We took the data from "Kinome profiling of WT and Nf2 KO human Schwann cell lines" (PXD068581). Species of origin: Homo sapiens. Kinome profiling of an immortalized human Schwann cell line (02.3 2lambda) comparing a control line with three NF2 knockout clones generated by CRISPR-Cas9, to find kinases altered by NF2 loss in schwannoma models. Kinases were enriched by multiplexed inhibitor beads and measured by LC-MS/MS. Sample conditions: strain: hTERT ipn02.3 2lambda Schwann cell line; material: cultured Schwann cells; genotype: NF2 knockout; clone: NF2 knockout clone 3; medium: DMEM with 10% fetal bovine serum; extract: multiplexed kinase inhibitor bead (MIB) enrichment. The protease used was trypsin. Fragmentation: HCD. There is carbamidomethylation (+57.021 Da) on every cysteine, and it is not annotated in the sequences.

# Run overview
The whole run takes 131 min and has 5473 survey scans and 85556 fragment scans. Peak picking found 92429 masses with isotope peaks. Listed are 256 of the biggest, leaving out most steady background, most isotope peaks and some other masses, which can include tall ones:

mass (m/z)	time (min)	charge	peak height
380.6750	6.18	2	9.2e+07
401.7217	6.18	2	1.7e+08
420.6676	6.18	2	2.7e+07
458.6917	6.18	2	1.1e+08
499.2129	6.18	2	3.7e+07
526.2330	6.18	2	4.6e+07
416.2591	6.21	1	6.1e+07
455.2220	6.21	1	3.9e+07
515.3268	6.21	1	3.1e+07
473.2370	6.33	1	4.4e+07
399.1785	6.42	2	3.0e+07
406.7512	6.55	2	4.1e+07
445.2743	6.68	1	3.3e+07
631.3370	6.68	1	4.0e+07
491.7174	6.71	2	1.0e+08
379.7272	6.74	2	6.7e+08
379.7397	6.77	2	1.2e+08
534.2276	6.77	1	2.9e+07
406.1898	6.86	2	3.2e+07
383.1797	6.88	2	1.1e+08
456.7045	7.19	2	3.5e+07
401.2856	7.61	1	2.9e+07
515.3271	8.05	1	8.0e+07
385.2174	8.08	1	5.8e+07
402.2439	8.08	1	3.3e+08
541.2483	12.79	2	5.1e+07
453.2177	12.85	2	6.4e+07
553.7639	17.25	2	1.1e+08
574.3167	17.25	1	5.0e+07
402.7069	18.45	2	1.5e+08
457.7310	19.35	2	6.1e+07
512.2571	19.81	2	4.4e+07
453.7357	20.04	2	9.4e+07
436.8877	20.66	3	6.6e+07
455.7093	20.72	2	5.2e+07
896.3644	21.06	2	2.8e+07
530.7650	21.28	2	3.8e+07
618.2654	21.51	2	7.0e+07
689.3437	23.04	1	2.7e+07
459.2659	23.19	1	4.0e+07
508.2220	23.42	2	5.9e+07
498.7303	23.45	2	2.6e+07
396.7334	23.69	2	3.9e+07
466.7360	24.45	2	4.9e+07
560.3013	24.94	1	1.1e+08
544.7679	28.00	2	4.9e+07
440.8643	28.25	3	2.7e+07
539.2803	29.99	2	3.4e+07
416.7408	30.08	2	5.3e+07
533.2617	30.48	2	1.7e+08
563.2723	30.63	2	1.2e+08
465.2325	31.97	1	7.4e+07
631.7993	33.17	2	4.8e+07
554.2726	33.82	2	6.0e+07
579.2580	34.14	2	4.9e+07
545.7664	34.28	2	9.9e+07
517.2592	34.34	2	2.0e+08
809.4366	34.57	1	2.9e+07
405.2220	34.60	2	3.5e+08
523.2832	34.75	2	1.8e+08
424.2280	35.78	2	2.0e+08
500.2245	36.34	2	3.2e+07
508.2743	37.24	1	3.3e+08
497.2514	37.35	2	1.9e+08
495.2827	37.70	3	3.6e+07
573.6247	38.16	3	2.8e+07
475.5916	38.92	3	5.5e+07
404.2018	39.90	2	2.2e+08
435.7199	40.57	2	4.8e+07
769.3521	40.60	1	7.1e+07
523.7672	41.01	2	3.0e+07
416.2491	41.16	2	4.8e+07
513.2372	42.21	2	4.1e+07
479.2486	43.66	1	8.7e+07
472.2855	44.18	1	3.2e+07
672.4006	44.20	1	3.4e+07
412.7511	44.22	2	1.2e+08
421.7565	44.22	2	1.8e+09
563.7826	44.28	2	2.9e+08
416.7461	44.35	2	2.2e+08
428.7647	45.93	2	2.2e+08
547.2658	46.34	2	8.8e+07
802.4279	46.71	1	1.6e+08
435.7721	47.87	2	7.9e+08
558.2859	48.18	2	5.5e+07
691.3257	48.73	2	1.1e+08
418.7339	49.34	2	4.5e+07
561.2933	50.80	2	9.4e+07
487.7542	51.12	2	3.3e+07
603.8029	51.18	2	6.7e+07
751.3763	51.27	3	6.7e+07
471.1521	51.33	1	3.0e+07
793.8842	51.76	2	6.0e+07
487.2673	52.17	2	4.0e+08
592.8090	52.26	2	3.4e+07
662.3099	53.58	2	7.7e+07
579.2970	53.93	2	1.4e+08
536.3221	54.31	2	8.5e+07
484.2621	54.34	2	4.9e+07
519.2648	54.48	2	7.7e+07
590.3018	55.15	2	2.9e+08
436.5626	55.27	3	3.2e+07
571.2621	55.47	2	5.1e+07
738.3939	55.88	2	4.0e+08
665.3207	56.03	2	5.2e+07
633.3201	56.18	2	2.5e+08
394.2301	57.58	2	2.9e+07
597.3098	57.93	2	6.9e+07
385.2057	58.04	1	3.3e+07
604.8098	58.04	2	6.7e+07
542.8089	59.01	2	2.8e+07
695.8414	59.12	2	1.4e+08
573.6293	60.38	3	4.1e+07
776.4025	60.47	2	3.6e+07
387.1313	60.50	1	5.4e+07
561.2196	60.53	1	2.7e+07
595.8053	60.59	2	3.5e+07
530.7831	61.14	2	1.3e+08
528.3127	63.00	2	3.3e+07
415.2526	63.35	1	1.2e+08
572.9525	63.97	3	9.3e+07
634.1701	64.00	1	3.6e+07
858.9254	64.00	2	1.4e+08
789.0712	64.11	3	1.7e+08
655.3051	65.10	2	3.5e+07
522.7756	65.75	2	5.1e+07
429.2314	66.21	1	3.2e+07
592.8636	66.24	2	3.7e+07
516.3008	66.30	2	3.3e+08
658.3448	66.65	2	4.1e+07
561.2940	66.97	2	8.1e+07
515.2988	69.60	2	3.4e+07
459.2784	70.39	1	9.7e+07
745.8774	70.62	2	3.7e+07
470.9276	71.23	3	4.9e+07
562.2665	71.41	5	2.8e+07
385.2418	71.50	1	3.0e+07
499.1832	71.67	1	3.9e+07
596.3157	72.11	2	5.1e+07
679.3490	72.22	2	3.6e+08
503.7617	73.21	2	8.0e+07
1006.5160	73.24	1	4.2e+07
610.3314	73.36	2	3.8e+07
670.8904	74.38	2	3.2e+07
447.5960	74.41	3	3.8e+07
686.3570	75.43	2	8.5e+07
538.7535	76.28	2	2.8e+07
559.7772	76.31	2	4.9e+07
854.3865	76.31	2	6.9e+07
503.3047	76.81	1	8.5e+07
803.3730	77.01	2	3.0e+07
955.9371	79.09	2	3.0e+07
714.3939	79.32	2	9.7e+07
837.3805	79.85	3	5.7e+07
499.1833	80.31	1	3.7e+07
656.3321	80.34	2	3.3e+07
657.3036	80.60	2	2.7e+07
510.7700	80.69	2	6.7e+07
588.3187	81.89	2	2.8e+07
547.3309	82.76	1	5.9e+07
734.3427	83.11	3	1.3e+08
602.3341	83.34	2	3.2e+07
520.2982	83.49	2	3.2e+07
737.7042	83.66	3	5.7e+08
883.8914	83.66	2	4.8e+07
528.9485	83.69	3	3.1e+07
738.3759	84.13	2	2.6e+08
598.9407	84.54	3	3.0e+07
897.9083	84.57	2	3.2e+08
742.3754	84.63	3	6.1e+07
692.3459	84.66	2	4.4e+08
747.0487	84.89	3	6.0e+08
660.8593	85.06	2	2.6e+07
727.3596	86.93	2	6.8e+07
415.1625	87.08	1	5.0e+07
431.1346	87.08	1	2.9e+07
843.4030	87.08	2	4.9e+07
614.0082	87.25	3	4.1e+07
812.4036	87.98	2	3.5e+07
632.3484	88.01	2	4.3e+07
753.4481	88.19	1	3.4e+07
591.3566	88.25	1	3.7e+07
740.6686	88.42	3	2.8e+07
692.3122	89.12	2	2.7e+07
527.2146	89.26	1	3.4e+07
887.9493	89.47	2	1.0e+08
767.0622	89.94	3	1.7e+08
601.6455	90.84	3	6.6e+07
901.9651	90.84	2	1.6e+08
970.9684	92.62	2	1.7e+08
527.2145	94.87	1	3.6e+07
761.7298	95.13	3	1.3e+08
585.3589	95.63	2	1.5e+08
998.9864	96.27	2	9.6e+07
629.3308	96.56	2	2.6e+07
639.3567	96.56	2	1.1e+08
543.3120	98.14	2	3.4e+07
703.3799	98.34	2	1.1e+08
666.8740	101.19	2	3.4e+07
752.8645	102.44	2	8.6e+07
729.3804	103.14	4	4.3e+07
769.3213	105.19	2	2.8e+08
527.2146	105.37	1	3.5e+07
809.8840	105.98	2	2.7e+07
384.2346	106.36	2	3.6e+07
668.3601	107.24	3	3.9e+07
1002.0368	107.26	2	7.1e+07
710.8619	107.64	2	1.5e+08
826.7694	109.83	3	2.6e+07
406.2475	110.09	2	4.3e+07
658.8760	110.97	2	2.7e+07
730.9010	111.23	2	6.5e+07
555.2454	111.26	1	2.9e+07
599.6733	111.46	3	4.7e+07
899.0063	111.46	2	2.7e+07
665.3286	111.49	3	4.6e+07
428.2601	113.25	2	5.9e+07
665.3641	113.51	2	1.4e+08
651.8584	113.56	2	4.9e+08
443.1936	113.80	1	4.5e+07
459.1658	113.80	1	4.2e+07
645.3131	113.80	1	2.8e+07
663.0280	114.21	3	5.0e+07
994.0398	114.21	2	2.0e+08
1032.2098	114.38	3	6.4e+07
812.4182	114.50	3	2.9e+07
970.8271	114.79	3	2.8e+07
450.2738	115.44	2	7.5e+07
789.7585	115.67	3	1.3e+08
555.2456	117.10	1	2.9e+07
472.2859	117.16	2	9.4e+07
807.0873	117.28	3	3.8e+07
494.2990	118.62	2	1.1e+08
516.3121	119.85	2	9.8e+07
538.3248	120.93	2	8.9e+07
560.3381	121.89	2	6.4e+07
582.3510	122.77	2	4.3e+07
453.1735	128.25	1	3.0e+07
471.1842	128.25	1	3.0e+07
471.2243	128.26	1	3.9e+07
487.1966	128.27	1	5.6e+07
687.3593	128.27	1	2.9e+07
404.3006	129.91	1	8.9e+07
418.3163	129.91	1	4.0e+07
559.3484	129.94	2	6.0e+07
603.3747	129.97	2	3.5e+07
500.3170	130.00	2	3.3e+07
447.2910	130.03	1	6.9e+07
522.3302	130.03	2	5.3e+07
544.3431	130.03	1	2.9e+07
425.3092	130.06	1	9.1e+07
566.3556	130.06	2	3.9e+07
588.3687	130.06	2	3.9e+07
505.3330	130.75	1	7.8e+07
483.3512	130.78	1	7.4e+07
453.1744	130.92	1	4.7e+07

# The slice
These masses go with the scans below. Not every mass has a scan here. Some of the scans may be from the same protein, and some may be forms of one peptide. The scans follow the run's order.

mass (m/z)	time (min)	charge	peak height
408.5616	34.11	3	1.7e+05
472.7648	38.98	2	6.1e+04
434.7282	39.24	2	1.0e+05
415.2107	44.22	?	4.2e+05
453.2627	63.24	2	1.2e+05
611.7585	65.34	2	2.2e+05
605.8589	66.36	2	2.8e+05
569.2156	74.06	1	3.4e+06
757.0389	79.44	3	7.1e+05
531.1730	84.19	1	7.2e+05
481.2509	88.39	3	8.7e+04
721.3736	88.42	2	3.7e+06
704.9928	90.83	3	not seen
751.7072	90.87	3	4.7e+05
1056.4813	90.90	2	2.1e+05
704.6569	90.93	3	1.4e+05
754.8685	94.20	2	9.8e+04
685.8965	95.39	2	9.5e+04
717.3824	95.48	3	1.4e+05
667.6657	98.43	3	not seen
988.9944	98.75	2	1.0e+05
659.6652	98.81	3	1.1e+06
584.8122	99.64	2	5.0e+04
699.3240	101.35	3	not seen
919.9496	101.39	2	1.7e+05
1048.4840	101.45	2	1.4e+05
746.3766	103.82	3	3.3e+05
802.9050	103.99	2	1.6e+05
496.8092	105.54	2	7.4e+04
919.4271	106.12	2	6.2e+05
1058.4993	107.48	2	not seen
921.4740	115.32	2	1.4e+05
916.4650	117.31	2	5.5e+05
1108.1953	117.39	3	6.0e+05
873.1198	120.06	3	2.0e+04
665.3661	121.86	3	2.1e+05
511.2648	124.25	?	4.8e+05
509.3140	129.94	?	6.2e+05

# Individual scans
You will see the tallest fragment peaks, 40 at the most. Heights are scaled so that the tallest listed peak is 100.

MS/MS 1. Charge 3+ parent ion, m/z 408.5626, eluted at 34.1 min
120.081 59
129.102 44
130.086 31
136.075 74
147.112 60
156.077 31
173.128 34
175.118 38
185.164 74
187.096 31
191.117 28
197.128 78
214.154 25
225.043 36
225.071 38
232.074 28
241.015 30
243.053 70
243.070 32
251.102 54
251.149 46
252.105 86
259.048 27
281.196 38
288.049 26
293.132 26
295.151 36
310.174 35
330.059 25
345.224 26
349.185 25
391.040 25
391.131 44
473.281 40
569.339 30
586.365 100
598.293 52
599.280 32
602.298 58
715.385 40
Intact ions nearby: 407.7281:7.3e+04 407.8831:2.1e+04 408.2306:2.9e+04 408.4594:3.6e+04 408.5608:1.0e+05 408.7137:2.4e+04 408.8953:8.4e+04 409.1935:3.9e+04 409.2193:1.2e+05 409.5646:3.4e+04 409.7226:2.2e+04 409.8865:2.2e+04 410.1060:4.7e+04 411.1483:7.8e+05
Assignments: 147.112 = y1 +K, 598.293 = y5, 349.185 = y6++ +V, 129.102 = y1-H2O, 130.086 = y1-NH3, 214.154 = a2
Rank 1: QILTAVDQAHK
Confidence in the match: weak
Alternative assignments: none

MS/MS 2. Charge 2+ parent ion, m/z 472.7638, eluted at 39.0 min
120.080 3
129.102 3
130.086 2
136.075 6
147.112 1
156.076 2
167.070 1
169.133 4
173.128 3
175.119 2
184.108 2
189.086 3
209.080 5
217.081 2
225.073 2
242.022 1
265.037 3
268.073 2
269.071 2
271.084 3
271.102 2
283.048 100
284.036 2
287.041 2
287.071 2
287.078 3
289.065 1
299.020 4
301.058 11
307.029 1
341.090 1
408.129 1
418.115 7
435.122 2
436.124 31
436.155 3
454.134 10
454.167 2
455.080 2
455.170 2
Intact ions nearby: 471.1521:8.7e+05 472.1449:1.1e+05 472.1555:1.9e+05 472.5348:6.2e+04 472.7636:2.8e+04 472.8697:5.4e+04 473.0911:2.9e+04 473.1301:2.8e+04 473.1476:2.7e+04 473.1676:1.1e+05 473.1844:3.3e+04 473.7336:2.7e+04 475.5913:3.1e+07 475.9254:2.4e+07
Assignments: none made
Rank 1: none found

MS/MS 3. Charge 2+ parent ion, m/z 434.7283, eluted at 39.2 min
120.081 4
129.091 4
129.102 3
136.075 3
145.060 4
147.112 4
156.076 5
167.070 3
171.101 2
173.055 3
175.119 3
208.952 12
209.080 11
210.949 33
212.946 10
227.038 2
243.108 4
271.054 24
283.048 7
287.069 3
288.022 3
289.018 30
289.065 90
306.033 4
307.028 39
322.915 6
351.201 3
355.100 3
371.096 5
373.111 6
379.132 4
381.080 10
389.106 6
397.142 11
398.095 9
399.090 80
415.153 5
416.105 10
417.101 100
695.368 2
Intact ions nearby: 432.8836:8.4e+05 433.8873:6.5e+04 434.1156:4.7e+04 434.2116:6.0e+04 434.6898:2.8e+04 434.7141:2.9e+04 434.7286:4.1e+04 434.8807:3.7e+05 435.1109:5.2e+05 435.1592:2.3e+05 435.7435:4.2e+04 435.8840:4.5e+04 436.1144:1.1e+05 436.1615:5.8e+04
Assignments: none made
Rank 1: no confident match

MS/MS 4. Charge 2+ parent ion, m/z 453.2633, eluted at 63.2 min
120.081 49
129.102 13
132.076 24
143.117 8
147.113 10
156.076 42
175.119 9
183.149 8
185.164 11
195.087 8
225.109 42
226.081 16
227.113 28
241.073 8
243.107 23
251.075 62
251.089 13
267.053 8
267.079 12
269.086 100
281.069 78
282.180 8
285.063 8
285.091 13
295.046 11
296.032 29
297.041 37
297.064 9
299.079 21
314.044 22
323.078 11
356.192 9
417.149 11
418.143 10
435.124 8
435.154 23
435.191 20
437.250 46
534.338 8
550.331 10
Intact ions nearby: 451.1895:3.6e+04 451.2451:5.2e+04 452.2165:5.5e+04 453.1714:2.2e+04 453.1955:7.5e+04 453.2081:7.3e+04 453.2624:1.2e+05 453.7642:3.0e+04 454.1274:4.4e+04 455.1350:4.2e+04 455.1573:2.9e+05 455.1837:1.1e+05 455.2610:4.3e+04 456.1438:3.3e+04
Assignments: 156.076 = y1 +H, 227.113 = y2 +A, 437.250 = y4 +PL, 550.331 = y5 +L, 243.107 = b2 +NQ, 356.192 = b3 +L, 226.081 = b2-NH3
Rank 1: NQLLPLAH
Confidence in the match: very strong
Alternative assignments: none

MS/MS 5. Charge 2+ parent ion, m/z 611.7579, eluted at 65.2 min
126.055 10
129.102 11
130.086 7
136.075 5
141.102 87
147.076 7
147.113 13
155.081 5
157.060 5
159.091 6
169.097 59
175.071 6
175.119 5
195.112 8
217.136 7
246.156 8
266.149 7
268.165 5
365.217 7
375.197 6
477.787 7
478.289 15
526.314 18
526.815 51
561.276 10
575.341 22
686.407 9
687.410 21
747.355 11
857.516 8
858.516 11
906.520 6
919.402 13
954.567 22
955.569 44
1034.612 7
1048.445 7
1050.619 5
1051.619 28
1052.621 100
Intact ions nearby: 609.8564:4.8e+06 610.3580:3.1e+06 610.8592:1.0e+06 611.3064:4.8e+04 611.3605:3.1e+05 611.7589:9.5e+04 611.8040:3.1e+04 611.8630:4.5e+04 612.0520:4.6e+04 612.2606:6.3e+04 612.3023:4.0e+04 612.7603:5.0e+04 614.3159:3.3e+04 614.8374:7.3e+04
Assignments: 175.119 = y1 +R, 246.156 = y2 +A, 375.197 = y3 +E, 561.276 = y4 +W, 747.355 = y5 +W, 919.402 = y7 +GD, 1048.445 = y8 +E, 175.071 = b2 +SS, 157.060 = b2-H2O, 147.076 = a2, 159.091 = imm(W)
Rank 1: SSEGDWWEAR
Confidence in the match: strong
Alternative assignments: none

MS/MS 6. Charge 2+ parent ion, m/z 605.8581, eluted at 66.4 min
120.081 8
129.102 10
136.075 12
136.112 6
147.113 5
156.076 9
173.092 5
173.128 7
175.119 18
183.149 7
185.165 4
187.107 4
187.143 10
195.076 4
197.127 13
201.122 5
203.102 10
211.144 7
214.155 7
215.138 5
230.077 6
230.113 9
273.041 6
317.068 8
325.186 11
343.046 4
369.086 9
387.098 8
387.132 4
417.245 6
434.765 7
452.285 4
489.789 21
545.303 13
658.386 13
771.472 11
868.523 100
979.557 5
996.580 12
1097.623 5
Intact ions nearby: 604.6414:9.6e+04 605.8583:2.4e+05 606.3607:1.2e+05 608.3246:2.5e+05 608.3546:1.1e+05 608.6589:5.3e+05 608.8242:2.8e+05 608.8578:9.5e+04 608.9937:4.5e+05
Assignments: 175.119 = y1 +R, 417.245 = y3 +IE, 545.303 = y4 +Q, 658.386 = y5 +I, 771.472 = y6 +I, 868.523 = y7 +P, 434.765 = y7++, 996.580 = y8 +Q, 1097.623 = y9 +T, 215.138 = b2 +IT, 979.557 = y8-NH3, 489.789 = y8-H2O++, 197.127 = b2-H2O, 325.186 = b3-H2O, 187.143 = a2, 183.149 = int. PI-CO, 211.144 = int. PI, 230.113 = int. TQ, 452.285 = int. QPII
Rank 1: ITQPIIQIER
Confidence in the match: very strong
Alternative assignments: none

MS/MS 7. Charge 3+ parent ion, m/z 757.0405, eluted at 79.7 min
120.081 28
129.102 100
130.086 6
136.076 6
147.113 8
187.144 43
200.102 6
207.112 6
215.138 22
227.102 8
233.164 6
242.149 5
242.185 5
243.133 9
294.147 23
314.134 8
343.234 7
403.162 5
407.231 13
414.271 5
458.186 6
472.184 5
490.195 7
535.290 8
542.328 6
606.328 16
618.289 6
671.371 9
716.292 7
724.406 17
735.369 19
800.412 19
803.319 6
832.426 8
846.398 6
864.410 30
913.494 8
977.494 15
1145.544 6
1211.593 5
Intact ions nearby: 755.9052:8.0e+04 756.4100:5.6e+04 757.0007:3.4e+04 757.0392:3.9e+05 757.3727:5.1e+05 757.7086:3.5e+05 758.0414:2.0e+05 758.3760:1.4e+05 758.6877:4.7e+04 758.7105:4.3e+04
Assignments: 147.113 = y1 +K, 294.147 = y2 +M(+15.99), 407.231 = y3 +I, 535.290 = y4 +Q, 606.328 = y5 +A, 735.369 = y6 +E, 864.410 = y7 +E, 977.494 = y8 +L, 1211.593 = y10 +SF, 215.138 = b2 +TL, 343.234 = b3 +K, 832.426 = b8, 1145.544 = b11 +PES, 129.102 = y1-H2O, 130.086 = y1-NH3, 542.328 = y5-CH4SO, 671.371 = y6-CH4SO, 800.412 = y7-CH4SO, 846.398 = y7-H2O, 913.494 = y8-CH4SO, 187.144 = a2, 200.102 = int. AQ, 227.102 = int. PE, 242.149 = int. QI, 242.185 = int. LK, 243.133 = int. LE, 314.134 = int. SPE, 403.162 = int. PGTM(+15.99), 458.186 = int. EEAQ, 490.195 = int. PGTM(+15.99)S, 120.081 = imm(F)
Rank 1: TLKPGTM(+15.99)SPESFLEEAQIM(+15.99)K
Confidence in the match: very strong
Alternative assignments: none

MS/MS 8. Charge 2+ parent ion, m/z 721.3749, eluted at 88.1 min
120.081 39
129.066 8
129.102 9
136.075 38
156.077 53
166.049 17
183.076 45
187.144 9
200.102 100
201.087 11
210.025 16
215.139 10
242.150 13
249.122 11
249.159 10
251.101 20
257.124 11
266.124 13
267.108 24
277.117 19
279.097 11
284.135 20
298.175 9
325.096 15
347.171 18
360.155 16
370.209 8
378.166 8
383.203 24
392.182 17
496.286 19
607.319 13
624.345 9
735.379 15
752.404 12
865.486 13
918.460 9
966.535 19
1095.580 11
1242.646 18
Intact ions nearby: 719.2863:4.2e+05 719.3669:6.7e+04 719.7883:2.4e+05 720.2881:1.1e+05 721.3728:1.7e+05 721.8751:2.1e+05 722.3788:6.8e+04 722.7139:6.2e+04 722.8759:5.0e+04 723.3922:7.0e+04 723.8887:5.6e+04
Assignments: 156.077 = y1 +H, 284.135 = y2 +Q, 383.203 = y3 +V, 496.286 = y4 +L, 624.345 = y5 +Q, 752.404 = y6 +Q, 865.486 = y7 +L, 966.535 = y8 +T, 1095.580 = y9 +E, 1242.646 = y10 +F, 200.102 = b2 +AQ, 347.171 = b3 +F, 266.124 = y2-H2O, 267.108 = y2-NH3, 607.319 = y5-NH3, 735.379 = y6-NH3, 183.076 = b2-NH3, 187.144 = int. TL-CO, 215.139 = int. TL, 242.150 = int. LQ, 249.122 = int. FE-CO, 257.124 = int. QQ, 277.117 = int. FE, 360.155 = int. FET-H2O, 370.209 = int. LQQ, 378.166 = int. FET, 120.081 = imm(F)
Rank 1: AQFETLQQLVQH
Confidence in the match: very strong
Alternative assignments: none

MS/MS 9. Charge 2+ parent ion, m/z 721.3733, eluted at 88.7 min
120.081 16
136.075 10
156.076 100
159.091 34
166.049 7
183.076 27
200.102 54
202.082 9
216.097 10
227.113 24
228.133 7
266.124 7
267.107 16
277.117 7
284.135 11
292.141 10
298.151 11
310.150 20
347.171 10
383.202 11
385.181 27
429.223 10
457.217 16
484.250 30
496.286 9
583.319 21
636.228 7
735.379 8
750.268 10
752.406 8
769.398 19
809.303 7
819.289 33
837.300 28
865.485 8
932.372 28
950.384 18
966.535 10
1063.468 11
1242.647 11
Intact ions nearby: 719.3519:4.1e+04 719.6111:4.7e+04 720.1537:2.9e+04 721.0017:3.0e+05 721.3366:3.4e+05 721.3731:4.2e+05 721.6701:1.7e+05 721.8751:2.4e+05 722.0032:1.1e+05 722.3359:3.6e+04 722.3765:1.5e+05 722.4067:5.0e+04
Same precursor as scan 8. Shared peaks include scan 8's y1, y2, y3, y4, y6, y7, y8 and y10.
Assignments: 156.076 = y1 +H, 284.135 = y2 +Q, 383.202 = y3 +V, 496.286 = y4 +L, 752.406 = y6 +QQ, 865.485 = y7 +L, 966.535 = y8 +T, 1242.647 = y10 +FE, 200.102 = b2 +AQ, 347.171 = b3 +F, 266.124 = y2-H2O, 267.107 = y2-NH3, 735.379 = y6-NH3, 183.076 = b2-NH3, 228.133 = int. VQ, 277.117 = int. FE, 120.081 = imm(F)
Rank 1: AQFETLQQLVQH
Confidence in the match: very strong
Alternative assignments: none

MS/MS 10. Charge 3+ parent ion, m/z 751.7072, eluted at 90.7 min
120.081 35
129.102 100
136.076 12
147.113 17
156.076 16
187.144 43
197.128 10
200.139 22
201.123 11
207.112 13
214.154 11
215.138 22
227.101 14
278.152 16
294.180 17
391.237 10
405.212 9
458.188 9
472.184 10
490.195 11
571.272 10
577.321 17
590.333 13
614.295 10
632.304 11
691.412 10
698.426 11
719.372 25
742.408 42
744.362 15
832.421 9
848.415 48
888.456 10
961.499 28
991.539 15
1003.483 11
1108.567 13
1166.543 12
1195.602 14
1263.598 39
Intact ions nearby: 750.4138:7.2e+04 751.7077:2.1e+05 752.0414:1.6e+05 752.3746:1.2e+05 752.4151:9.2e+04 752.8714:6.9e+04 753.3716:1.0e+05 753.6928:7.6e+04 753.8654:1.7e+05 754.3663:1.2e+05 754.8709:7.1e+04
Relative to scan 7, the neutral mass is about 16.00 Da lighter. Shared peaks include that scan's b2, b8 and y1. Shifted by that mass: that scan's y2 to 278.152, y3 to 391.237, y5 to 590.333, y6 to 719.372, y7 to 848.415.
Assignments: 147.113 = y1 +K, 278.152 = y2 +M, 391.237 = y3 +I, 590.333 = y5 +AQ, 719.372 = y6 +E, 848.415 = y7 +E, 961.499 = y8 +L, 1108.567 = y9 +F, 1195.602 = y10 +S, 215.138 = b2 +TL, 832.421 = b8, 129.102 = y1-H2O, 197.128 = b2-H2O, 187.144 = a2, 458.188 = int. EEAQ, 490.195 = int. PGTM(+15.99)S, 120.081 = imm(F)
Rank 1: TLKPGTM(+15.99)SPESFLEEAQIMK
Confidence in the match: very strong
Alternative assignments: none

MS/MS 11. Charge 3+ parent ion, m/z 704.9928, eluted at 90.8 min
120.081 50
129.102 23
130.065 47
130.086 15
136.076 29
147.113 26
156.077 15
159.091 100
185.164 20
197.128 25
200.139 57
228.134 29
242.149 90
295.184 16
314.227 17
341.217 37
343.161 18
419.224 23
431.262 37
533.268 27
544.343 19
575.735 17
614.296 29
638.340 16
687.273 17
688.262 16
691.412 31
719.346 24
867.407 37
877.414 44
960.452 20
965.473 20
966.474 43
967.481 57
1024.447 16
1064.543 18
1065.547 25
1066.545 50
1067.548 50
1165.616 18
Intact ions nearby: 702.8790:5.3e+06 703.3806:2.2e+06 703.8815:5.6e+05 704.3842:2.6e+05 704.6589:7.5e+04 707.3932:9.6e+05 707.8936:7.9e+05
Assignments: 147.113 = y1 +K, 419.224 = y4 +GNT, 533.268 = y5 +N, 719.346 = y6 +W, 877.414 = y8 +GT, 1024.447 = y9 +M(+15.99), 129.102 = y1-H2O, 130.086 = y1-NH3, 960.452 = y9-CH4SO, 120.081 = imm(F), 159.091 = imm(W)
Rank 1: LGNGQFGEVWM(+15.99)GTWNGNTK with an M+1 precursor
Confidence in the match: moderate
Alternative assignments: LGN(+0.98)GQFGEVWM(+15.99)GTWNGNTK - very weak
The 1 Da shift has two readings: isotope or deamidation.

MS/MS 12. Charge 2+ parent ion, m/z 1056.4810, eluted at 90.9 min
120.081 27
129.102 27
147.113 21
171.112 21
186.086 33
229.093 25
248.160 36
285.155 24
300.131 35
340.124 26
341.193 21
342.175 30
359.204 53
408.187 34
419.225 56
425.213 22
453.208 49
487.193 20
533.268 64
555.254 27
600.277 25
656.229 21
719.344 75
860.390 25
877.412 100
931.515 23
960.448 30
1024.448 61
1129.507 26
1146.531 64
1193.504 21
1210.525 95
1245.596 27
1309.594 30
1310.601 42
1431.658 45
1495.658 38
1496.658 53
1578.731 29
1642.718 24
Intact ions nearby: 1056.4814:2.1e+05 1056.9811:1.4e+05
Assignments: 147.113 = y1 +K, 248.160 = y2 +T, 419.225 = y4 +GN, 533.268 = y5 +N, 719.344 = y6 +W, 877.412 = y8 +GT, 1024.448 = y9 +M(+15.99), 1210.525 = y10 +W, 1309.594 = y11 +V, 1495.658 = y13 +GE, 1642.718 = y14 +F, 171.112 = b2 +LG, 285.155 = b3 +N, 342.175 = b4 +G, 129.102 = y1-H2O, 860.390 = y8-NH3, 960.448 = y9-CH4SO, 1146.531 = y10-CH4SO, 1193.504 = y10-NH3, 1245.596 = y11-CH4SO, 1431.658 = y13-CH4SO, 1578.731 = y14-CH4SO, 453.208 = b5-NH3, 600.277 = b6-NH3, 186.086 = int. GQ, 229.093 = int. GNG, 300.131 = int. NGQ, 120.081 = imm(F), 1310.601 = y11 isotope, 1496.658 = y13 isotope
Rank 1: LGNGQFGEVWM(+15.99)GTWNGNTK
Confidence in the match: very strong
Alternative assignments: none

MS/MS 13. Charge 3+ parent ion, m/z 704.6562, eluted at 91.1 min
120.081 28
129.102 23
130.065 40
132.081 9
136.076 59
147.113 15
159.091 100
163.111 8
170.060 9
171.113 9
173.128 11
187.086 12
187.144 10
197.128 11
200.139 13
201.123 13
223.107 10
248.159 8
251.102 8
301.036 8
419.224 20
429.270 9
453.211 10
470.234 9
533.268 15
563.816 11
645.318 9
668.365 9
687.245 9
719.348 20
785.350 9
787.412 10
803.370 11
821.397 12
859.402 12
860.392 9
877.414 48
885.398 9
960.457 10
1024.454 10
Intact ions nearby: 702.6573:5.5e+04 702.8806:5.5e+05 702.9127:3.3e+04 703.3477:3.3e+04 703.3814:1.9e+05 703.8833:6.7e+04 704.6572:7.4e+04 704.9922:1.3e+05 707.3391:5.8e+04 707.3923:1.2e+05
The same neutral mass as scan 12, at another charge and at about the same time. The peaks in common include scan 12's b2, y1, y2, y4, y5, y6, y8 and y9.
Assignments: 147.113 = y1 +K, 248.159 = y2 +T, 419.224 = y4 +GN, 533.268 = y5 +N, 719.348 = y6 +W, 877.414 = y8 +GT, 1024.454 = y9 +M(+15.99), 171.113 = b2 +LG, 470.234 = b5 +NGQ, 803.370 = b8 +FGE, 129.102 = y1-H2O, 859.402 = y8-H2O, 860.392 = y8-NH3, 960.457 = y9-CH4SO, 453.211 = b5-NH3, 785.350 = b8-H2O, 120.081 = imm(F), 159.091 = imm(W)
Rank 1: LGNGQFGEVWM(+15.99)GTWNGNTK
Confidence in the match: very strong
Alternative assignments: none

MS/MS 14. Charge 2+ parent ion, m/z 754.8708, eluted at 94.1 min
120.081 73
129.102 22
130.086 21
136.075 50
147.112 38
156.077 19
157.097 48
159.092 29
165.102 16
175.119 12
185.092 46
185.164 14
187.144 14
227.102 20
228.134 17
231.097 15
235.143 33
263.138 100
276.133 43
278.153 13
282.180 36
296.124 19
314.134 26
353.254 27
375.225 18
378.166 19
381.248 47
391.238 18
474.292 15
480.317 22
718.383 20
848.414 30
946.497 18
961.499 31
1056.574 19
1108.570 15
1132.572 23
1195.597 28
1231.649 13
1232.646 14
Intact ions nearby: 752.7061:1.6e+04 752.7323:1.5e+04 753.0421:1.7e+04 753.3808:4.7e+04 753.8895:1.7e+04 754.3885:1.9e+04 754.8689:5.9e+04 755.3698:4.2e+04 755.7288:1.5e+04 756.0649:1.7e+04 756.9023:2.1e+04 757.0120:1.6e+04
Relative to scan 10, the neutral mass is about 744.37 Da lighter. Recurring here: scan 10's y1, y2, y3, y7, y8, y9 and y10.
Assignments: 147.112 = y1 +K, 278.153 = y2 +M, 391.238 = y3 +I, 848.414 = y7, 961.499 = y8 +L, 1108.570 = y9 +F, 1195.597 = y10 +S, 185.092 = b2 +SP, 314.134 = b3 +E, 129.102 = y1-H2O, 130.086 = y1-NH3, 296.124 = b3-H2O, 157.097 = a2, 120.081 = imm(F)
Rank 1: SPESFLEEAQIMK
Confidence in the match: very strong
Alternative assignments: none

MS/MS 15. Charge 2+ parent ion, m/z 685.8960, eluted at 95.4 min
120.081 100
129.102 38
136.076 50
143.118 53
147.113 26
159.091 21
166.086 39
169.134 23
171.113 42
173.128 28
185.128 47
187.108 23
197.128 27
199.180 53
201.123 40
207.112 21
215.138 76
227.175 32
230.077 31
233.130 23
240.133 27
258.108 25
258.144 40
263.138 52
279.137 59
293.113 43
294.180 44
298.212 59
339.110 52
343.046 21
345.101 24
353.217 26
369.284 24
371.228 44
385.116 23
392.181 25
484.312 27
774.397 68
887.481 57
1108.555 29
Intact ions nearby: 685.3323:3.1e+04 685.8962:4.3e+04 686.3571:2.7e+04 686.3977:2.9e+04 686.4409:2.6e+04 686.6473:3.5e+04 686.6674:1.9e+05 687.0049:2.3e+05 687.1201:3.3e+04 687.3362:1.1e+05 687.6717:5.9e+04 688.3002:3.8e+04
Assignments: 147.113 = y1 +K, 774.397 = y7, 887.481 = y8 +L, 171.113 = b2 +AV, 258.144 = b3 +S, 371.228 = b4 +L, 484.312 = b5 +L, 129.102 = y1-H2O, 240.133 = b3-H2O, 353.217 = b4-H2O, 143.118 = a2
Rank 1: AVSLLLGLAEQEK
Confidence in the match: very strong
Alternative assignments: none

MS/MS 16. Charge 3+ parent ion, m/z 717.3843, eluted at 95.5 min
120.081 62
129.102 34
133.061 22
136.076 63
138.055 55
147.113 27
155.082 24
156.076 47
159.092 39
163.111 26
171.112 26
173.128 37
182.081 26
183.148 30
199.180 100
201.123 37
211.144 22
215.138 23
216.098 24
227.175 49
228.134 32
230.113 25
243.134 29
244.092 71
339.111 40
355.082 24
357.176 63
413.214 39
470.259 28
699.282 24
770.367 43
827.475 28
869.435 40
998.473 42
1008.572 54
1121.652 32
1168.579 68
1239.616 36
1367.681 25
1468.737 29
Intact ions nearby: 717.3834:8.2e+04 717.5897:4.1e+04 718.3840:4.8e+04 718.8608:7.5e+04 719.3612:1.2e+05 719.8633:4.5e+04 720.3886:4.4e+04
Assignments: 147.113 = y1 +K, 413.214 = y3 +HE, 770.367 = y6 +EDL, 869.435 = y7 +V, 998.473 = y8 +E, 1168.579 = y10 +GL, 1239.616 = y11 +A, 1367.681 = y13 +GA, 1468.737 = y14 +T, 227.175 = b2 +IL, 470.259 = b4 +NE, 129.102 = y1-H2O, 199.180 = a2, 230.113 = int. TGA, 357.176 = int. LNE
Rank 1: ILNELVTGAAGLEVEDLHEK
Confidence in the match: very strong
Alternative assignments: none

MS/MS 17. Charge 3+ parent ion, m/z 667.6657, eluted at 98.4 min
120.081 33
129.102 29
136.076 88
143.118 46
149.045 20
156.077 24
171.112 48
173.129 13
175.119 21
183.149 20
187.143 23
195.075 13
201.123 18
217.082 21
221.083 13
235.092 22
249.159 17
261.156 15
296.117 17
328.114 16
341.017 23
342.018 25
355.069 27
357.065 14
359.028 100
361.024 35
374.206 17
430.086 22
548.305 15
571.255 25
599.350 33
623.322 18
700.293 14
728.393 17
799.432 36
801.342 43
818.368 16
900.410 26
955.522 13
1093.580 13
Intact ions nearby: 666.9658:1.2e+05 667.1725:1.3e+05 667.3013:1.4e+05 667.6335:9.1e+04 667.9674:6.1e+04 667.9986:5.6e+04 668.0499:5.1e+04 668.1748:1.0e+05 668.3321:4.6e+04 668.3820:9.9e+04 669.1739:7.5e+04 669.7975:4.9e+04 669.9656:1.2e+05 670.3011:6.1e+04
Assignments: 261.156 = y2 +NK, 571.255 = y4 +YM(+15.99), 700.293 = y5 +E, 801.342 = y6 +T, 900.410 = y7 +V, 171.112 = b2 +AV, 129.102 = y1-H2O, 143.118 = a2, 374.206 = int. PIY, 136.076 = imm(Y)
Rank 1: AVVSEEPIYIVTEYM(+15.99)NK
Confidence in the match: strong
Alternative assignments: none

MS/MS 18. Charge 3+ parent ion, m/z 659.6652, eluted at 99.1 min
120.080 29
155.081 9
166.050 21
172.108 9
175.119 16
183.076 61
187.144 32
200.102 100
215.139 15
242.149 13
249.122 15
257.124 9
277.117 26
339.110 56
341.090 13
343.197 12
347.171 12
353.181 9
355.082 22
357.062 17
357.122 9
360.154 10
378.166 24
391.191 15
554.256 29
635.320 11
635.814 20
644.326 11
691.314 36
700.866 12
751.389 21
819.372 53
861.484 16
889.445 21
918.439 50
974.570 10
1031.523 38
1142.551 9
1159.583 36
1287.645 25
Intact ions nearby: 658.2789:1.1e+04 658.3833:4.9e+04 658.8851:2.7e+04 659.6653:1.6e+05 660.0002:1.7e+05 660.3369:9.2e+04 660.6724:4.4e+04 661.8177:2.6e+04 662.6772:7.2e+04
Compared with scan 8, the neutral mass is about 535.24 Da heavier. The peaks in common include that scan's b2 and b3. Shifted by that mass: that scan's y1 to 691.314 (y5 here), y2 to 819.372 (y6 here), y3 to 918.439 (y7 here), y4 to 1031.523 (y8 here), y5 to 1159.583 (y9 here).
Assignments: 175.119 = y1 +R, 391.191 = y3 +SE, 554.256 = y4 +Y, 691.314 = y5 +H, 819.372 = y6 +Q, 918.439 = y7 +V, 1031.523 = y8 +L, 1159.583 = y9 +Q, 1287.645 = y10 +Q, 644.326 = y10++, 700.866 = y11++ +L, 751.389 = y12++ +T, 889.445 = y14++ +FE, 200.102 = b2 +AQ, 347.171 = b3 +F, 1142.551 = y9-NH3, 635.320 = y10-H2O++, 635.814 = y10-NH3++, 183.076 = b2-NH3, 172.108 = a2, 187.144 = int. TL-CO, 215.139 = int. TL, 242.149 = int. LQ, 249.122 = int. FE-CO, 257.124 = int. QQ, 277.117 = int. FE, 343.197 = int. TLQ, 360.154 = int. FET-H2O, 378.166 = int. FET, 120.080 = imm(F)
Rank 1: AQFETLQQLVQHYSER
Confidence in the match: very strong
Alternative assignments: none

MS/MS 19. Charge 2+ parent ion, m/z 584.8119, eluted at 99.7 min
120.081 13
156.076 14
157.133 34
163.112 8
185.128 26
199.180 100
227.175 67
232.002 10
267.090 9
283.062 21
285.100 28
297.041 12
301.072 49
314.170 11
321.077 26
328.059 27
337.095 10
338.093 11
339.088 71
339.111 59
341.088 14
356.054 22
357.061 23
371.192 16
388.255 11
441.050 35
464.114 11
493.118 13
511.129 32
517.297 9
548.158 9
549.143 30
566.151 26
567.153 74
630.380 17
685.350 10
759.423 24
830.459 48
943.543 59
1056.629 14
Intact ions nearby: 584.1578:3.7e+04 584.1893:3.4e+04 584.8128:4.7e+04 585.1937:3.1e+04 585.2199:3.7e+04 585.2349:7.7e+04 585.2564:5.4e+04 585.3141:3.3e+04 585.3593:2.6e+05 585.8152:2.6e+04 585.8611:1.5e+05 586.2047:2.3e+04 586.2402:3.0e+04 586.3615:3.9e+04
Assignments: 156.076 = y1 +H, 685.350 = y6, 185.128 = b2 +AL, 371.192 = b4 +AD, 157.133 = a2
Rank 1: ALADILSESLH
Confidence in the match: moderate
Alternative assignments: none

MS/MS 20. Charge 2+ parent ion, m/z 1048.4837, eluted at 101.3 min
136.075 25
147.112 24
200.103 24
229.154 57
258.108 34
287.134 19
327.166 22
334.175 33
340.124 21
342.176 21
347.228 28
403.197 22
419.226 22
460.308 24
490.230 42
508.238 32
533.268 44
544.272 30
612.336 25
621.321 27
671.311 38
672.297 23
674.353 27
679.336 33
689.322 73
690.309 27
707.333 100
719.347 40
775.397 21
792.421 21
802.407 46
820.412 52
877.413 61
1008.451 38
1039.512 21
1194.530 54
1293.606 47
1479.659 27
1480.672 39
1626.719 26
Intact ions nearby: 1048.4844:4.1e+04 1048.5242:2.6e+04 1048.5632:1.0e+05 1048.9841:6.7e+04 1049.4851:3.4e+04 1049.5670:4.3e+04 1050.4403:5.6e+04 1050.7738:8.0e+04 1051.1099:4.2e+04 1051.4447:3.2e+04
Relative to scan 13, this peptide measures about 15.99 Da lighter. The peaks in common include that scan's y1, y4, y5, y6 and y8. Moved by the same mass: that scan's y9 to 1008.451.
Assignments: 147.112 = y1 +K, 419.226 = y4 +GNT, 533.268 = y5 +N, 719.347 = y6 +W, 877.413 = y8 +GT, 1008.451 = y9 +M, 1194.530 = y10 +W, 1293.606 = y11 +V, 1479.659 = y13 +GE, 1626.719 = y14 +F, 342.176 = b4, 1480.672 = y13 isotope
Rank 1: LGNGQFGEVWMGTWNGNTK
Confidence in the match: very strong
Alternative assignments: none

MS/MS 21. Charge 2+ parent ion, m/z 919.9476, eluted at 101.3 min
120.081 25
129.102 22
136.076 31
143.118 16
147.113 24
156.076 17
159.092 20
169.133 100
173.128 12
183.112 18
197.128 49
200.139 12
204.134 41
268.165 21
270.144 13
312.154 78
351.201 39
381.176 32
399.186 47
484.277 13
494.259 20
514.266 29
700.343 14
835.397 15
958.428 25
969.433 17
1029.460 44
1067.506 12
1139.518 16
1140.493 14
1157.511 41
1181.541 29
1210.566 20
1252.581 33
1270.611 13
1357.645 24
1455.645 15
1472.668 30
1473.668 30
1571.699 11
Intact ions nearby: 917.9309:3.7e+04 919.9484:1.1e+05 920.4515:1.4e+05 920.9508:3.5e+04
Assignments: 147.113 = y1 +K, 204.134 = y2 +G, 351.201 = y3 +F, 514.266 = y4 +Y, 700.343 = y5 +W, 958.428 = y7 +EE, 1029.460 = y8 +A, 1157.511 = y9 +Q, 1270.611 = y10 +I, 1357.645 = y11 +S, 1472.668 = y12 +D, 268.165 = b3 +VAP, 129.102 = y1-H2O, 1139.518 = y9-H2O, 1140.493 = y9-NH3, 1455.645 = y12-NH3, 143.118 = a2, 169.133 = int. PV-CO, 197.128 = int. PV, 312.154 = int. PVD, 399.186 = int. PVDS, 120.081 = imm(F), 136.076 = imm(Y), 159.092 = imm(W), 1473.668 = y12 isotope
Rank 1: VAPVDSIQAEEWYFGK
Confidence in the match: very strong
Alternative assignments: none

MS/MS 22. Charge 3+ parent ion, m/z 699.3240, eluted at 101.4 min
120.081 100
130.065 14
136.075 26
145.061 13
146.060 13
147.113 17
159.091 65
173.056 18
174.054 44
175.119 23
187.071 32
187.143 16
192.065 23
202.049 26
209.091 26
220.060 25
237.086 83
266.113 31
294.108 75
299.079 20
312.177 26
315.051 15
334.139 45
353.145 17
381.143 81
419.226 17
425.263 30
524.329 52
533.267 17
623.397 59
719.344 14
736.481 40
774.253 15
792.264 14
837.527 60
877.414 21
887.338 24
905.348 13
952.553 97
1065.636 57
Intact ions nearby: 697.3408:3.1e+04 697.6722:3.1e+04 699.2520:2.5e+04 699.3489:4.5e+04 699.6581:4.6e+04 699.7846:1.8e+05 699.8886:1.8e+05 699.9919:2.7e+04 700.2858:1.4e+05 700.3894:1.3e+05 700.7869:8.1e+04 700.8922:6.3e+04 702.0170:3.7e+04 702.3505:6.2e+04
Same neutral mass as scan 20, in a different charge state and at about the same time. Shared peaks include scan 20's y1, y4, y5, y6 and y8.
Assignments: 147.113 = y1 +K, 419.226 = y4 +GNT, 533.267 = y5 +N, 719.344 = y6 +W, 877.414 = y8 +GT, 120.081 = imm(F), 159.091 = imm(W)
Rank 1: LGNGQFGEVWMGTWNGNTK
Confidence in the match: strong
Alternative assignments: none
Probably co-isolated: EGFLDTLVVLHR [z=2] - 175.119 = y1, 187.071 = b2, 312.177 = y2, 334.139 = b3, 425.263 = y3, 524.329 = y4, 623.397 = y5, 736.481 = y6, 837.527 = y7, 952.553 = y8, 1065.636 = y9

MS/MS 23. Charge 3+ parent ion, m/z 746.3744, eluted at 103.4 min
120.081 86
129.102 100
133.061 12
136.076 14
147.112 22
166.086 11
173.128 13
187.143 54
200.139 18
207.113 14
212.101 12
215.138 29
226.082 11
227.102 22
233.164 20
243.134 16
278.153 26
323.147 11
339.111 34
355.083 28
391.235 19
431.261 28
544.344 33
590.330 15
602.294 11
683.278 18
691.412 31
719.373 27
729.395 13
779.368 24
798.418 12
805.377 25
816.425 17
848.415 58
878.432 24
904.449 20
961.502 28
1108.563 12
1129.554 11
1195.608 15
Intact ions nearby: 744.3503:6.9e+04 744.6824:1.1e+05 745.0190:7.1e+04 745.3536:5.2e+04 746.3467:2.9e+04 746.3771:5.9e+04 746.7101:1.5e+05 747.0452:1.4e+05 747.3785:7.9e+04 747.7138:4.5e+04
Against scan 10, this peptide measures about 16.00 Da lighter. The peaks in common include that scan's y2, y3, y5, y6, y7, y8, y9 and y10. Moved by the same mass: scan 10's b8 to 816.425.
Assignments: 147.112 = y1 +K, 278.153 = y2 +M, 391.235 = y3 +I, 590.330 = y5 +AQ, 719.373 = y6 +E, 848.415 = y7 +E, 961.502 = y8 +L, 1108.563 = y9 +F, 1195.608 = y10 +S, 215.138 = b2 +TL, 729.395 = b7, 816.425 = b8 +S, 1129.554 = b11 +PES, 129.102 = y1-H2O, 798.418 = b8-H2O, 187.143 = a2, 227.102 = int. PE, 243.134 = int. LE, 120.081 = imm(F)
Rank 1: TLKPGTMSPESFLEEAQIMK
Confidence in the match: very strong
Alternative assignments: none

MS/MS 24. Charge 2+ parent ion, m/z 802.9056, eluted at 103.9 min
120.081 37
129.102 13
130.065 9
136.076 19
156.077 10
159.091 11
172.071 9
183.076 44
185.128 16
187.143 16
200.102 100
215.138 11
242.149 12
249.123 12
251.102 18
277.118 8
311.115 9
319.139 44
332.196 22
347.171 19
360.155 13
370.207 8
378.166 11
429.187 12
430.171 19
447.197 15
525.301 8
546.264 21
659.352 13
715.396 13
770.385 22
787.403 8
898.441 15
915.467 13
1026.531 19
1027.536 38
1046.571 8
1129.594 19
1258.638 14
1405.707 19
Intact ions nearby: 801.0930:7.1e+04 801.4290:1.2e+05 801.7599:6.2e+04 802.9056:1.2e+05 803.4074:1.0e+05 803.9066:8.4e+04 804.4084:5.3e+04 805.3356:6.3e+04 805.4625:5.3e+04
Against scan 8, this peptide measures about 163.06 Da heavier. The peaks in common include scan 8's b2 and b3. Moved by the same mass: that scan's y1 to 319.139 (y2 here), y2 to 447.197 (y3 here), y3 to 546.264 (y4 here), y4 to 659.352 (y5 here), y5 to 787.403 (y6 here).
Assignments: 319.139 = y2 +HY, 447.197 = y3 +Q, 546.264 = y4 +V, 659.352 = y5 +L, 787.403 = y6 +Q, 915.467 = y7 +Q, 1129.594 = y9 +TL, 1258.638 = y10 +E, 1405.707 = y11 +F, 200.102 = b2 +AQ, 347.171 = b3 +F, 429.187 = y3-H2O, 430.171 = y3-NH3, 770.385 = y6-NH3, 898.441 = y7-NH3, 183.076 = b2-NH3, 187.143 = int. TL-CO, 215.138 = int. TL, 242.149 = int. LQ, 249.123 = int. FE-CO, 277.118 = int. FE, 360.155 = int. FET-H2O, 370.207 = int. LQQ, 378.166 = int. FET, 120.081 = imm(F), 136.076 = imm(Y)
Rank 1: AQFETLQQLVQHY
Confidence in the match: very strong
Alternative assignments: none

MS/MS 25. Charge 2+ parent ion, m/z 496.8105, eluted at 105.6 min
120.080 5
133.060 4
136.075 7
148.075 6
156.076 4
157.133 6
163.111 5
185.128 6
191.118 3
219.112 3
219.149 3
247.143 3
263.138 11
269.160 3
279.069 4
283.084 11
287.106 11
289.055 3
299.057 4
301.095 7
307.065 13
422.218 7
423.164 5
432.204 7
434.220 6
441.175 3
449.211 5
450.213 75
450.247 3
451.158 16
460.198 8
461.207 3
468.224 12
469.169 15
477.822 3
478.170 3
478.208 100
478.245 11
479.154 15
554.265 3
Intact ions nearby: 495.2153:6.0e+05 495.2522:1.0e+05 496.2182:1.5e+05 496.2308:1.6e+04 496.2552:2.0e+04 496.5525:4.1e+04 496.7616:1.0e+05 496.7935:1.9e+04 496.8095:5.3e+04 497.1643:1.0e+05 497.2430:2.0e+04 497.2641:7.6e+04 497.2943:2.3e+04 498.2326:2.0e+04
Assignments: none made
Rank 1: no reliable match

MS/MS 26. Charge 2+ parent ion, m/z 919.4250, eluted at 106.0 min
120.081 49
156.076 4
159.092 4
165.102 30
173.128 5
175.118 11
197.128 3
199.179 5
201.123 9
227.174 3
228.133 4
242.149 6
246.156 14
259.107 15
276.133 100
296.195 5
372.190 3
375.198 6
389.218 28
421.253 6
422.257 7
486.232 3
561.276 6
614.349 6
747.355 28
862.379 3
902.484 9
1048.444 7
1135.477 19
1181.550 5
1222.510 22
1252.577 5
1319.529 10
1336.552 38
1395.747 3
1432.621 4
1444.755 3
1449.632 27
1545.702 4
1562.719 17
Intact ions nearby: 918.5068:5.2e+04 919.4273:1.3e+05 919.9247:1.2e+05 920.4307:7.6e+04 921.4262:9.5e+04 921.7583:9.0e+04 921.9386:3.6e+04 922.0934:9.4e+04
Against scan 5, the neutral mass is about 615.33 Da heavier. The peaks in common include that scan's y1, y2, y3, y4, y5 and y8.
Assignments: 175.118 = y1 +R, 246.156 = y2 +A, 375.198 = y3 +E, 561.276 = y4 +W, 747.355 = y5 +W, 862.379 = y6 +D, 1048.444 = y8 +EG, 1135.477 = y9 +S, 1222.510 = y10 +S, 1336.552 = y11 +N, 1449.632 = y12 +L, 1562.719 = y13 +I, 276.133 = b2 +FQ, 389.218 = b3 +I, 1319.529 = y11-NH3, 1432.621 = y12-NH3, 1545.702 = y13-NH3, 259.107 = b2-NH3, 372.190 = b3-NH3, 199.179 = int. IL-CO, 227.174 = int. IL, 228.133 = int. LN, 242.149 = int. QI, 120.081 = imm(F), 159.092 = imm(W)
Rank 1: FQILNSSEGDWWEAR
Confidence in the match: very strong
Alternative assignments: none

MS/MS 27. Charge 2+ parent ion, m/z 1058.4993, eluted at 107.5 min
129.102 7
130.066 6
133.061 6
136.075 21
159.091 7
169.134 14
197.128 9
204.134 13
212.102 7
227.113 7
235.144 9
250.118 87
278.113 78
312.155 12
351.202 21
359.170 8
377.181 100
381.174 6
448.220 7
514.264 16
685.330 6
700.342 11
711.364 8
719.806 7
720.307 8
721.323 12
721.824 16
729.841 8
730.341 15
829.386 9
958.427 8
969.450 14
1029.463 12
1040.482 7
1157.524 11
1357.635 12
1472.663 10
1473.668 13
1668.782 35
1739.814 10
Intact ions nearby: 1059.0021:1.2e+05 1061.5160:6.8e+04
Against scan 21, the neutral mass is about 277.10 Da heavier. Recurring here: that scan's y3, y4, y5, y7, y8, y9, y11 and y12.
Assignments: 204.134 = y2 +GK, 351.202 = y3 +F, 514.264 = y4 +Y, 700.342 = y5 +W, 829.386 = y6 +E, 958.427 = y7 +E, 1029.463 = y8 +A, 1157.524 = y9 +Q, 1357.635 = y11 +SI, 1472.663 = y12 +D, 1668.782 = y14 +PV, 1739.814 = y15 +A, 278.113 = b2 +NY, 377.181 = b3 +V, 448.220 = b4 +A, 129.102 = y1-H2O, 359.170 = b3-H2O, 250.118 = a2, 169.134 = int. PV-CO, 197.128 = int. PV, 312.155 = int. PVD, 136.075 = imm(Y), 159.091 = imm(W), 1473.668 = y12 isotope
Rank 1: NYVAPVDSIQAEEWYFGK
Confidence in the match: very strong
Alternative assignments: none

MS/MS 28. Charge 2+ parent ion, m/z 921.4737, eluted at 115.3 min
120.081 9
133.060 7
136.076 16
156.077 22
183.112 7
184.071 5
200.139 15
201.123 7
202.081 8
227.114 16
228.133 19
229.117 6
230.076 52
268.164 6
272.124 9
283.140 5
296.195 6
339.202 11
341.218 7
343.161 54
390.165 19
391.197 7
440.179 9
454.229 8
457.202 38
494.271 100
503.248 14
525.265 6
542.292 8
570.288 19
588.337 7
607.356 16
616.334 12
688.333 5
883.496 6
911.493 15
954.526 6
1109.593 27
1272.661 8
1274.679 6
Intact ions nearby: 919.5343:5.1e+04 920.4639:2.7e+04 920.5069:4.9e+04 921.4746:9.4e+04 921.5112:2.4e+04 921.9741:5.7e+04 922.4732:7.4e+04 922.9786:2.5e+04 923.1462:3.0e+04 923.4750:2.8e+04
Assignments: 156.077 = y1 +H, 227.114 = y2 +A, 494.271 = y5 +PGI, 607.356 = y6 +L, 883.496 = y8 +YI, 1109.593 = y10 +PE, 1272.661 = y11 +Y, 230.076 = b2 +ND, 343.161 = b3 +I, 457.202 = b4 +N, 570.288 = b5 +I, 440.179 = b4-NH3, 202.081 = a2, 542.292 = a5, 200.139 = int. IN-CO, 201.123 = int. DI-CO, 228.133 = int. IN, 229.117 = int. DI, 268.164 = int. LPG, 339.202 = int. PGIA, 341.218 = int. INI, 390.165 = int. YPE, 391.197 = int. NIY, 503.248 = int. IYPE, 616.334 = int. PEYIL, 136.076 = imm(Y)
Rank 1: NDINIYPEYILPGIAH
Confidence in the match: very strong
Alternative assignments: none

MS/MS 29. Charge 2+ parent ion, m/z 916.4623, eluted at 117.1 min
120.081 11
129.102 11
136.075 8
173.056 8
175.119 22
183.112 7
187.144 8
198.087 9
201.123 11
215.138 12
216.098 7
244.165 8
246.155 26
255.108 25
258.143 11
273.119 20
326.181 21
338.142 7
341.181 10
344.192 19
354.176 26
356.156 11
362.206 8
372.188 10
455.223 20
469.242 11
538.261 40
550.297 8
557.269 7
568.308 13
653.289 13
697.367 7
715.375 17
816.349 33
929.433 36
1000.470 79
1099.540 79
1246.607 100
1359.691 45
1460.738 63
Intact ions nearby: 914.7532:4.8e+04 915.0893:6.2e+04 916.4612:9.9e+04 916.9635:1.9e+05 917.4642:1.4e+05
Assignments: 175.119 = y1 +R, 246.155 = y2 +A, 538.261 = y4 +YE, 653.289 = y5 +D, 816.349 = y6 +Y, 929.433 = y7 +L, 1000.470 = y8 +A, 1099.540 = y9 +V, 1246.607 = y10 +F, 1359.691 = y11 +L, 1460.738 = y12 +T, 216.098 = b3 +GGT, 273.119 = b4 +G, 372.188 = b5 +V, 198.087 = b3-H2O, 255.108 = b4-H2O, 354.176 = b5-H2O, 455.223 = b6-H2O, 568.308 = b7-H2O, 715.375 = b8-H2O, 344.192 = a5, 183.112 = int. VT-H2O, 187.144 = int. TL-CO, 201.123 = int. VT, 215.138 = int. TL, 258.143 = int. TGV, 362.206 = int. TLF, 120.081 = imm(F), 136.075 = imm(Y)
Rank 1: GGTGVTLFVALYDYEAR
Confidence in the match: very strong
Alternative assignments: none

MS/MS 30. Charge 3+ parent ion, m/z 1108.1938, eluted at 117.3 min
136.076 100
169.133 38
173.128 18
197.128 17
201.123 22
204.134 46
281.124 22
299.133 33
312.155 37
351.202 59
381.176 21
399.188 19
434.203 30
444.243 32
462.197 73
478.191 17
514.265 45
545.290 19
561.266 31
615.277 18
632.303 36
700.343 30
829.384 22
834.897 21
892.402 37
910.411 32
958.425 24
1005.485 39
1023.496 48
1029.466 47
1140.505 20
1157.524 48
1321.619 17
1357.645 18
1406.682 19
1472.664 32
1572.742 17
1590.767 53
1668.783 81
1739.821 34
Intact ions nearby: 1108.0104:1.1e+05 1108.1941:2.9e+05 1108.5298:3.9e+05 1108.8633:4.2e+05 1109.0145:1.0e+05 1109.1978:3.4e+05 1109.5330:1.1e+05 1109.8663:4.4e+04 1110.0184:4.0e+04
Compared with scan 27, this peptide measures about 1206.58 Da heavier. Shared peaks include scan 27's y6, y7, y8, y9, y11, y12, y14 and y15.
Assignments: 204.134 = y2 +GK, 351.202 = y3 +F, 514.265 = y4 +Y, 700.343 = y5 +W, 829.384 = y6 +E, 958.425 = y7 +E, 1029.466 = y8 +A, 1157.524 = y9 +Q, 1357.645 = y11 +SI, 1472.664 = y12 +D, 1668.783 = y14 +PV, 834.897 = y14++, 1739.821 = y15 +A, 201.123 = b2 +SL, 910.411 = b9, 1023.496 = b10 +I, 1321.619 = b13 +PSN, 1140.505 = y9-NH3, 892.402 = b9-H2O, 1005.485 = b10-H2O, 173.128 = a2, 169.133 = int. PV-CO, 197.128 = int. PV, 281.124 = int. PSN-H2O, 299.133 = int. PSN, 312.155 = int. PVD, 399.188 = int. PVDS, 462.197 = int. PSNY, 561.266 = int. PSNYV, 632.303 = int. PSNYVA, 136.076 = imm(Y)
Rank 1: SLTTGETGYIPSNYVAPVDSIQAEEWYFGK
Confidence in the match: very strong
Alternative assignments: none

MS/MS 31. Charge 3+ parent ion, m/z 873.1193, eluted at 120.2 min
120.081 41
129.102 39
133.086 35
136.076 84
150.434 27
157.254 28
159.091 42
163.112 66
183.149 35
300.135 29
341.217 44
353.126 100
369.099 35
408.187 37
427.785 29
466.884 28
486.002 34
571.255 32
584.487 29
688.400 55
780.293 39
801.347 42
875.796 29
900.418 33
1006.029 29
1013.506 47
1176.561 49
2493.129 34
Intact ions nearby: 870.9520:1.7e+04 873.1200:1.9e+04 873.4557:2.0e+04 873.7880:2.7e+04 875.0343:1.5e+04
Compared with scan 17, this peptide measures about 616.36 Da heavier. Recurring here: that scan's y4, y6 and y7.
Assignments: 408.187 = y3 +M(+15.99)NK, 571.255 = y4 +Y, 801.347 = y6 +TE, 900.418 = y7 +V, 1013.506 = y8 +I, 1176.561 = y9 +Y, 341.217 = b3 +LVQ, 688.400 = b6 +LYA, 129.102 = y1-H2O, 136.076 = imm(Y)
Rank 1: LVQLYAVVSEEPIYIVTEYM(+15.99)NK
Confidence in the match: strong
Alternative assignments: none

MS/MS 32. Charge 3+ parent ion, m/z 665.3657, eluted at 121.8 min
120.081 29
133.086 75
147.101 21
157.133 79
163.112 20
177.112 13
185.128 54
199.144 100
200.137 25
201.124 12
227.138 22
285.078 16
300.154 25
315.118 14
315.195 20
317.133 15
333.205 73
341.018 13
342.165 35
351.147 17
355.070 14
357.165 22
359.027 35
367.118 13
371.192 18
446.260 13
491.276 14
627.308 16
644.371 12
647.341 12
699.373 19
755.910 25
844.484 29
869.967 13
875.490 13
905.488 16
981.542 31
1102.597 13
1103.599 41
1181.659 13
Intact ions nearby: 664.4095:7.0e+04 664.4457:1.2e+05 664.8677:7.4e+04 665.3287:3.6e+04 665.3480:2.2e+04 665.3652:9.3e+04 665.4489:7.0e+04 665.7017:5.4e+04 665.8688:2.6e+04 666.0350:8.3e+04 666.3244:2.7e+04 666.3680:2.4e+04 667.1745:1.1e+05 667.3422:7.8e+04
Assignments: 644.371 = y6, 844.484 = y8 +SL, 981.542 = y9 +H, 491.276 = y9++, 1181.659 = y11 +SL, 699.373 = y13++ +SE, 755.910 = y14++ +L, 869.967 = y16++ +DI, 905.488 = y17++ +A, 185.128 = b2 +AL, 371.192 = b4 +AD, 647.341 = y12-NH3++, 157.133 = a2, 300.154 = int. LAD
Rank 1: ALADILSESLHSLATSLPR
Confidence in the match: very strong
Alternative assignments: none

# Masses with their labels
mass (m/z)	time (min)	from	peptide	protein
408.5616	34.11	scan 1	QILTAVDQAHK (uncertain)	PIK3R4, if the peptide is right
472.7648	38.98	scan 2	no label	-
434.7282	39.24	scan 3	no label	-
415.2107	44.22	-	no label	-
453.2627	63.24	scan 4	NQLLPLAH	TTI1
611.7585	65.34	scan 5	SSEGDWWEAR	FYN
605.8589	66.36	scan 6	ITQPIIQIER	PIK3R4
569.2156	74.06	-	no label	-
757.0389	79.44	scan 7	TLKPGTM(+15.99)SPESFLEEAQIM(+15.99)K	FYN
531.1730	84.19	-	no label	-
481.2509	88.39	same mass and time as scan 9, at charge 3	AQFETLQQLVQH	FYN
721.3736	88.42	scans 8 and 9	AQFETLQQLVQH	FYN
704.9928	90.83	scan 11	LGNGQFGEVWM(+15.99)GTWNGNTK with an M+1 precursor (uncertain)	FYN
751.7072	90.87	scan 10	TLKPGTM(+15.99)SPESFLEEAQIMK	FYN
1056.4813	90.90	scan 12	LGNGQFGEVWM(+15.99)GTWNGNTK	FYN
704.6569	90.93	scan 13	LGNGQFGEVWM(+15.99)GTWNGNTK	FYN
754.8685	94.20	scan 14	SPESFLEEAQIMK	FYN
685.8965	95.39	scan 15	AVSLLLGLAEQEK	TTI1
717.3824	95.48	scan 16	ILNELVTGAAGLEVEDLHEK	TTI1
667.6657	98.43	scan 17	AVVSEEPIYIVTEYM(+15.99)NK	FYN
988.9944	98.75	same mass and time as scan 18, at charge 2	AQFETLQQLVQHYSER	FYN
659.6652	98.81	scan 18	AQFETLQQLVQHYSER	FYN
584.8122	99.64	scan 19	ALADILSESLH (uncertain)	TTI1, if the peptide is right
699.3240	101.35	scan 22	LGNGQFGEVWMGTWNGNTK	FYN
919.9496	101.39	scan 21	VAPVDSIQAEEWYFGK	FYN (or a close relative)
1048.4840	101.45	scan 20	LGNGQFGEVWMGTWNGNTK	FYN
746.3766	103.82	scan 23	TLKPGTMSPESFLEEAQIMK	FYN
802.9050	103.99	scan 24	AQFETLQQLVQHY	FYN
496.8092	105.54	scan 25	no label	-
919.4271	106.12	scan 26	FQILNSSEGDWWEAR	FYN
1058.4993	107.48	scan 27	NYVAPVDSIQAEEWYFGK	FYN (or a close relative)
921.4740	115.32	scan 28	NDINIYPEYILPGIAH	PIK3R4
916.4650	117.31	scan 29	GGTGVTLFVALYDYEAR	FYN
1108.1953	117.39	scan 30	SLTTGETGYIPSNYVAPVDSIQAEEWYFGK	FYN
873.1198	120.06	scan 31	LVQLYAVVSEEPIYIVTEYM(+15.99)NK	FYN
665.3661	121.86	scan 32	ALADILSESLHSLATSLPR	TTI1
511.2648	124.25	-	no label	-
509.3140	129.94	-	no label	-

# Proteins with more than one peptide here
- Scans 4, 15, 16 and 32: 4 peptides of TELO2-interacting protein 1 homolog (TTI1, O43156). These scans cover residues 154-166, 369-387, 525-544 and 901-908 of its 1089 residues. Scan 19 may belong here too.
- Scans 5, 7, 8, 9, 10, 11, 12, 13, 14, 17, 18, 20, 21, 22, 23, 24, 26, 27, 29, 30 and 31: 14 peptides of Tyrosine-protein kinase Fyn (FYN, P06241). These scans cover residues 80-96, 109-153, 219-234, 277-295, 300-319 and 326-347 of its 537 residues. 2 of the peptides could also come from a close relative.
- Scans 6 and 28: 2 peptides of Phosphoinositide 3-kinase regulatory subunit 4 (PIK3R4, Q99570). These scans cover residues 454-469 and 703-712 of its 1358 residues. Scan 1 may belong here too.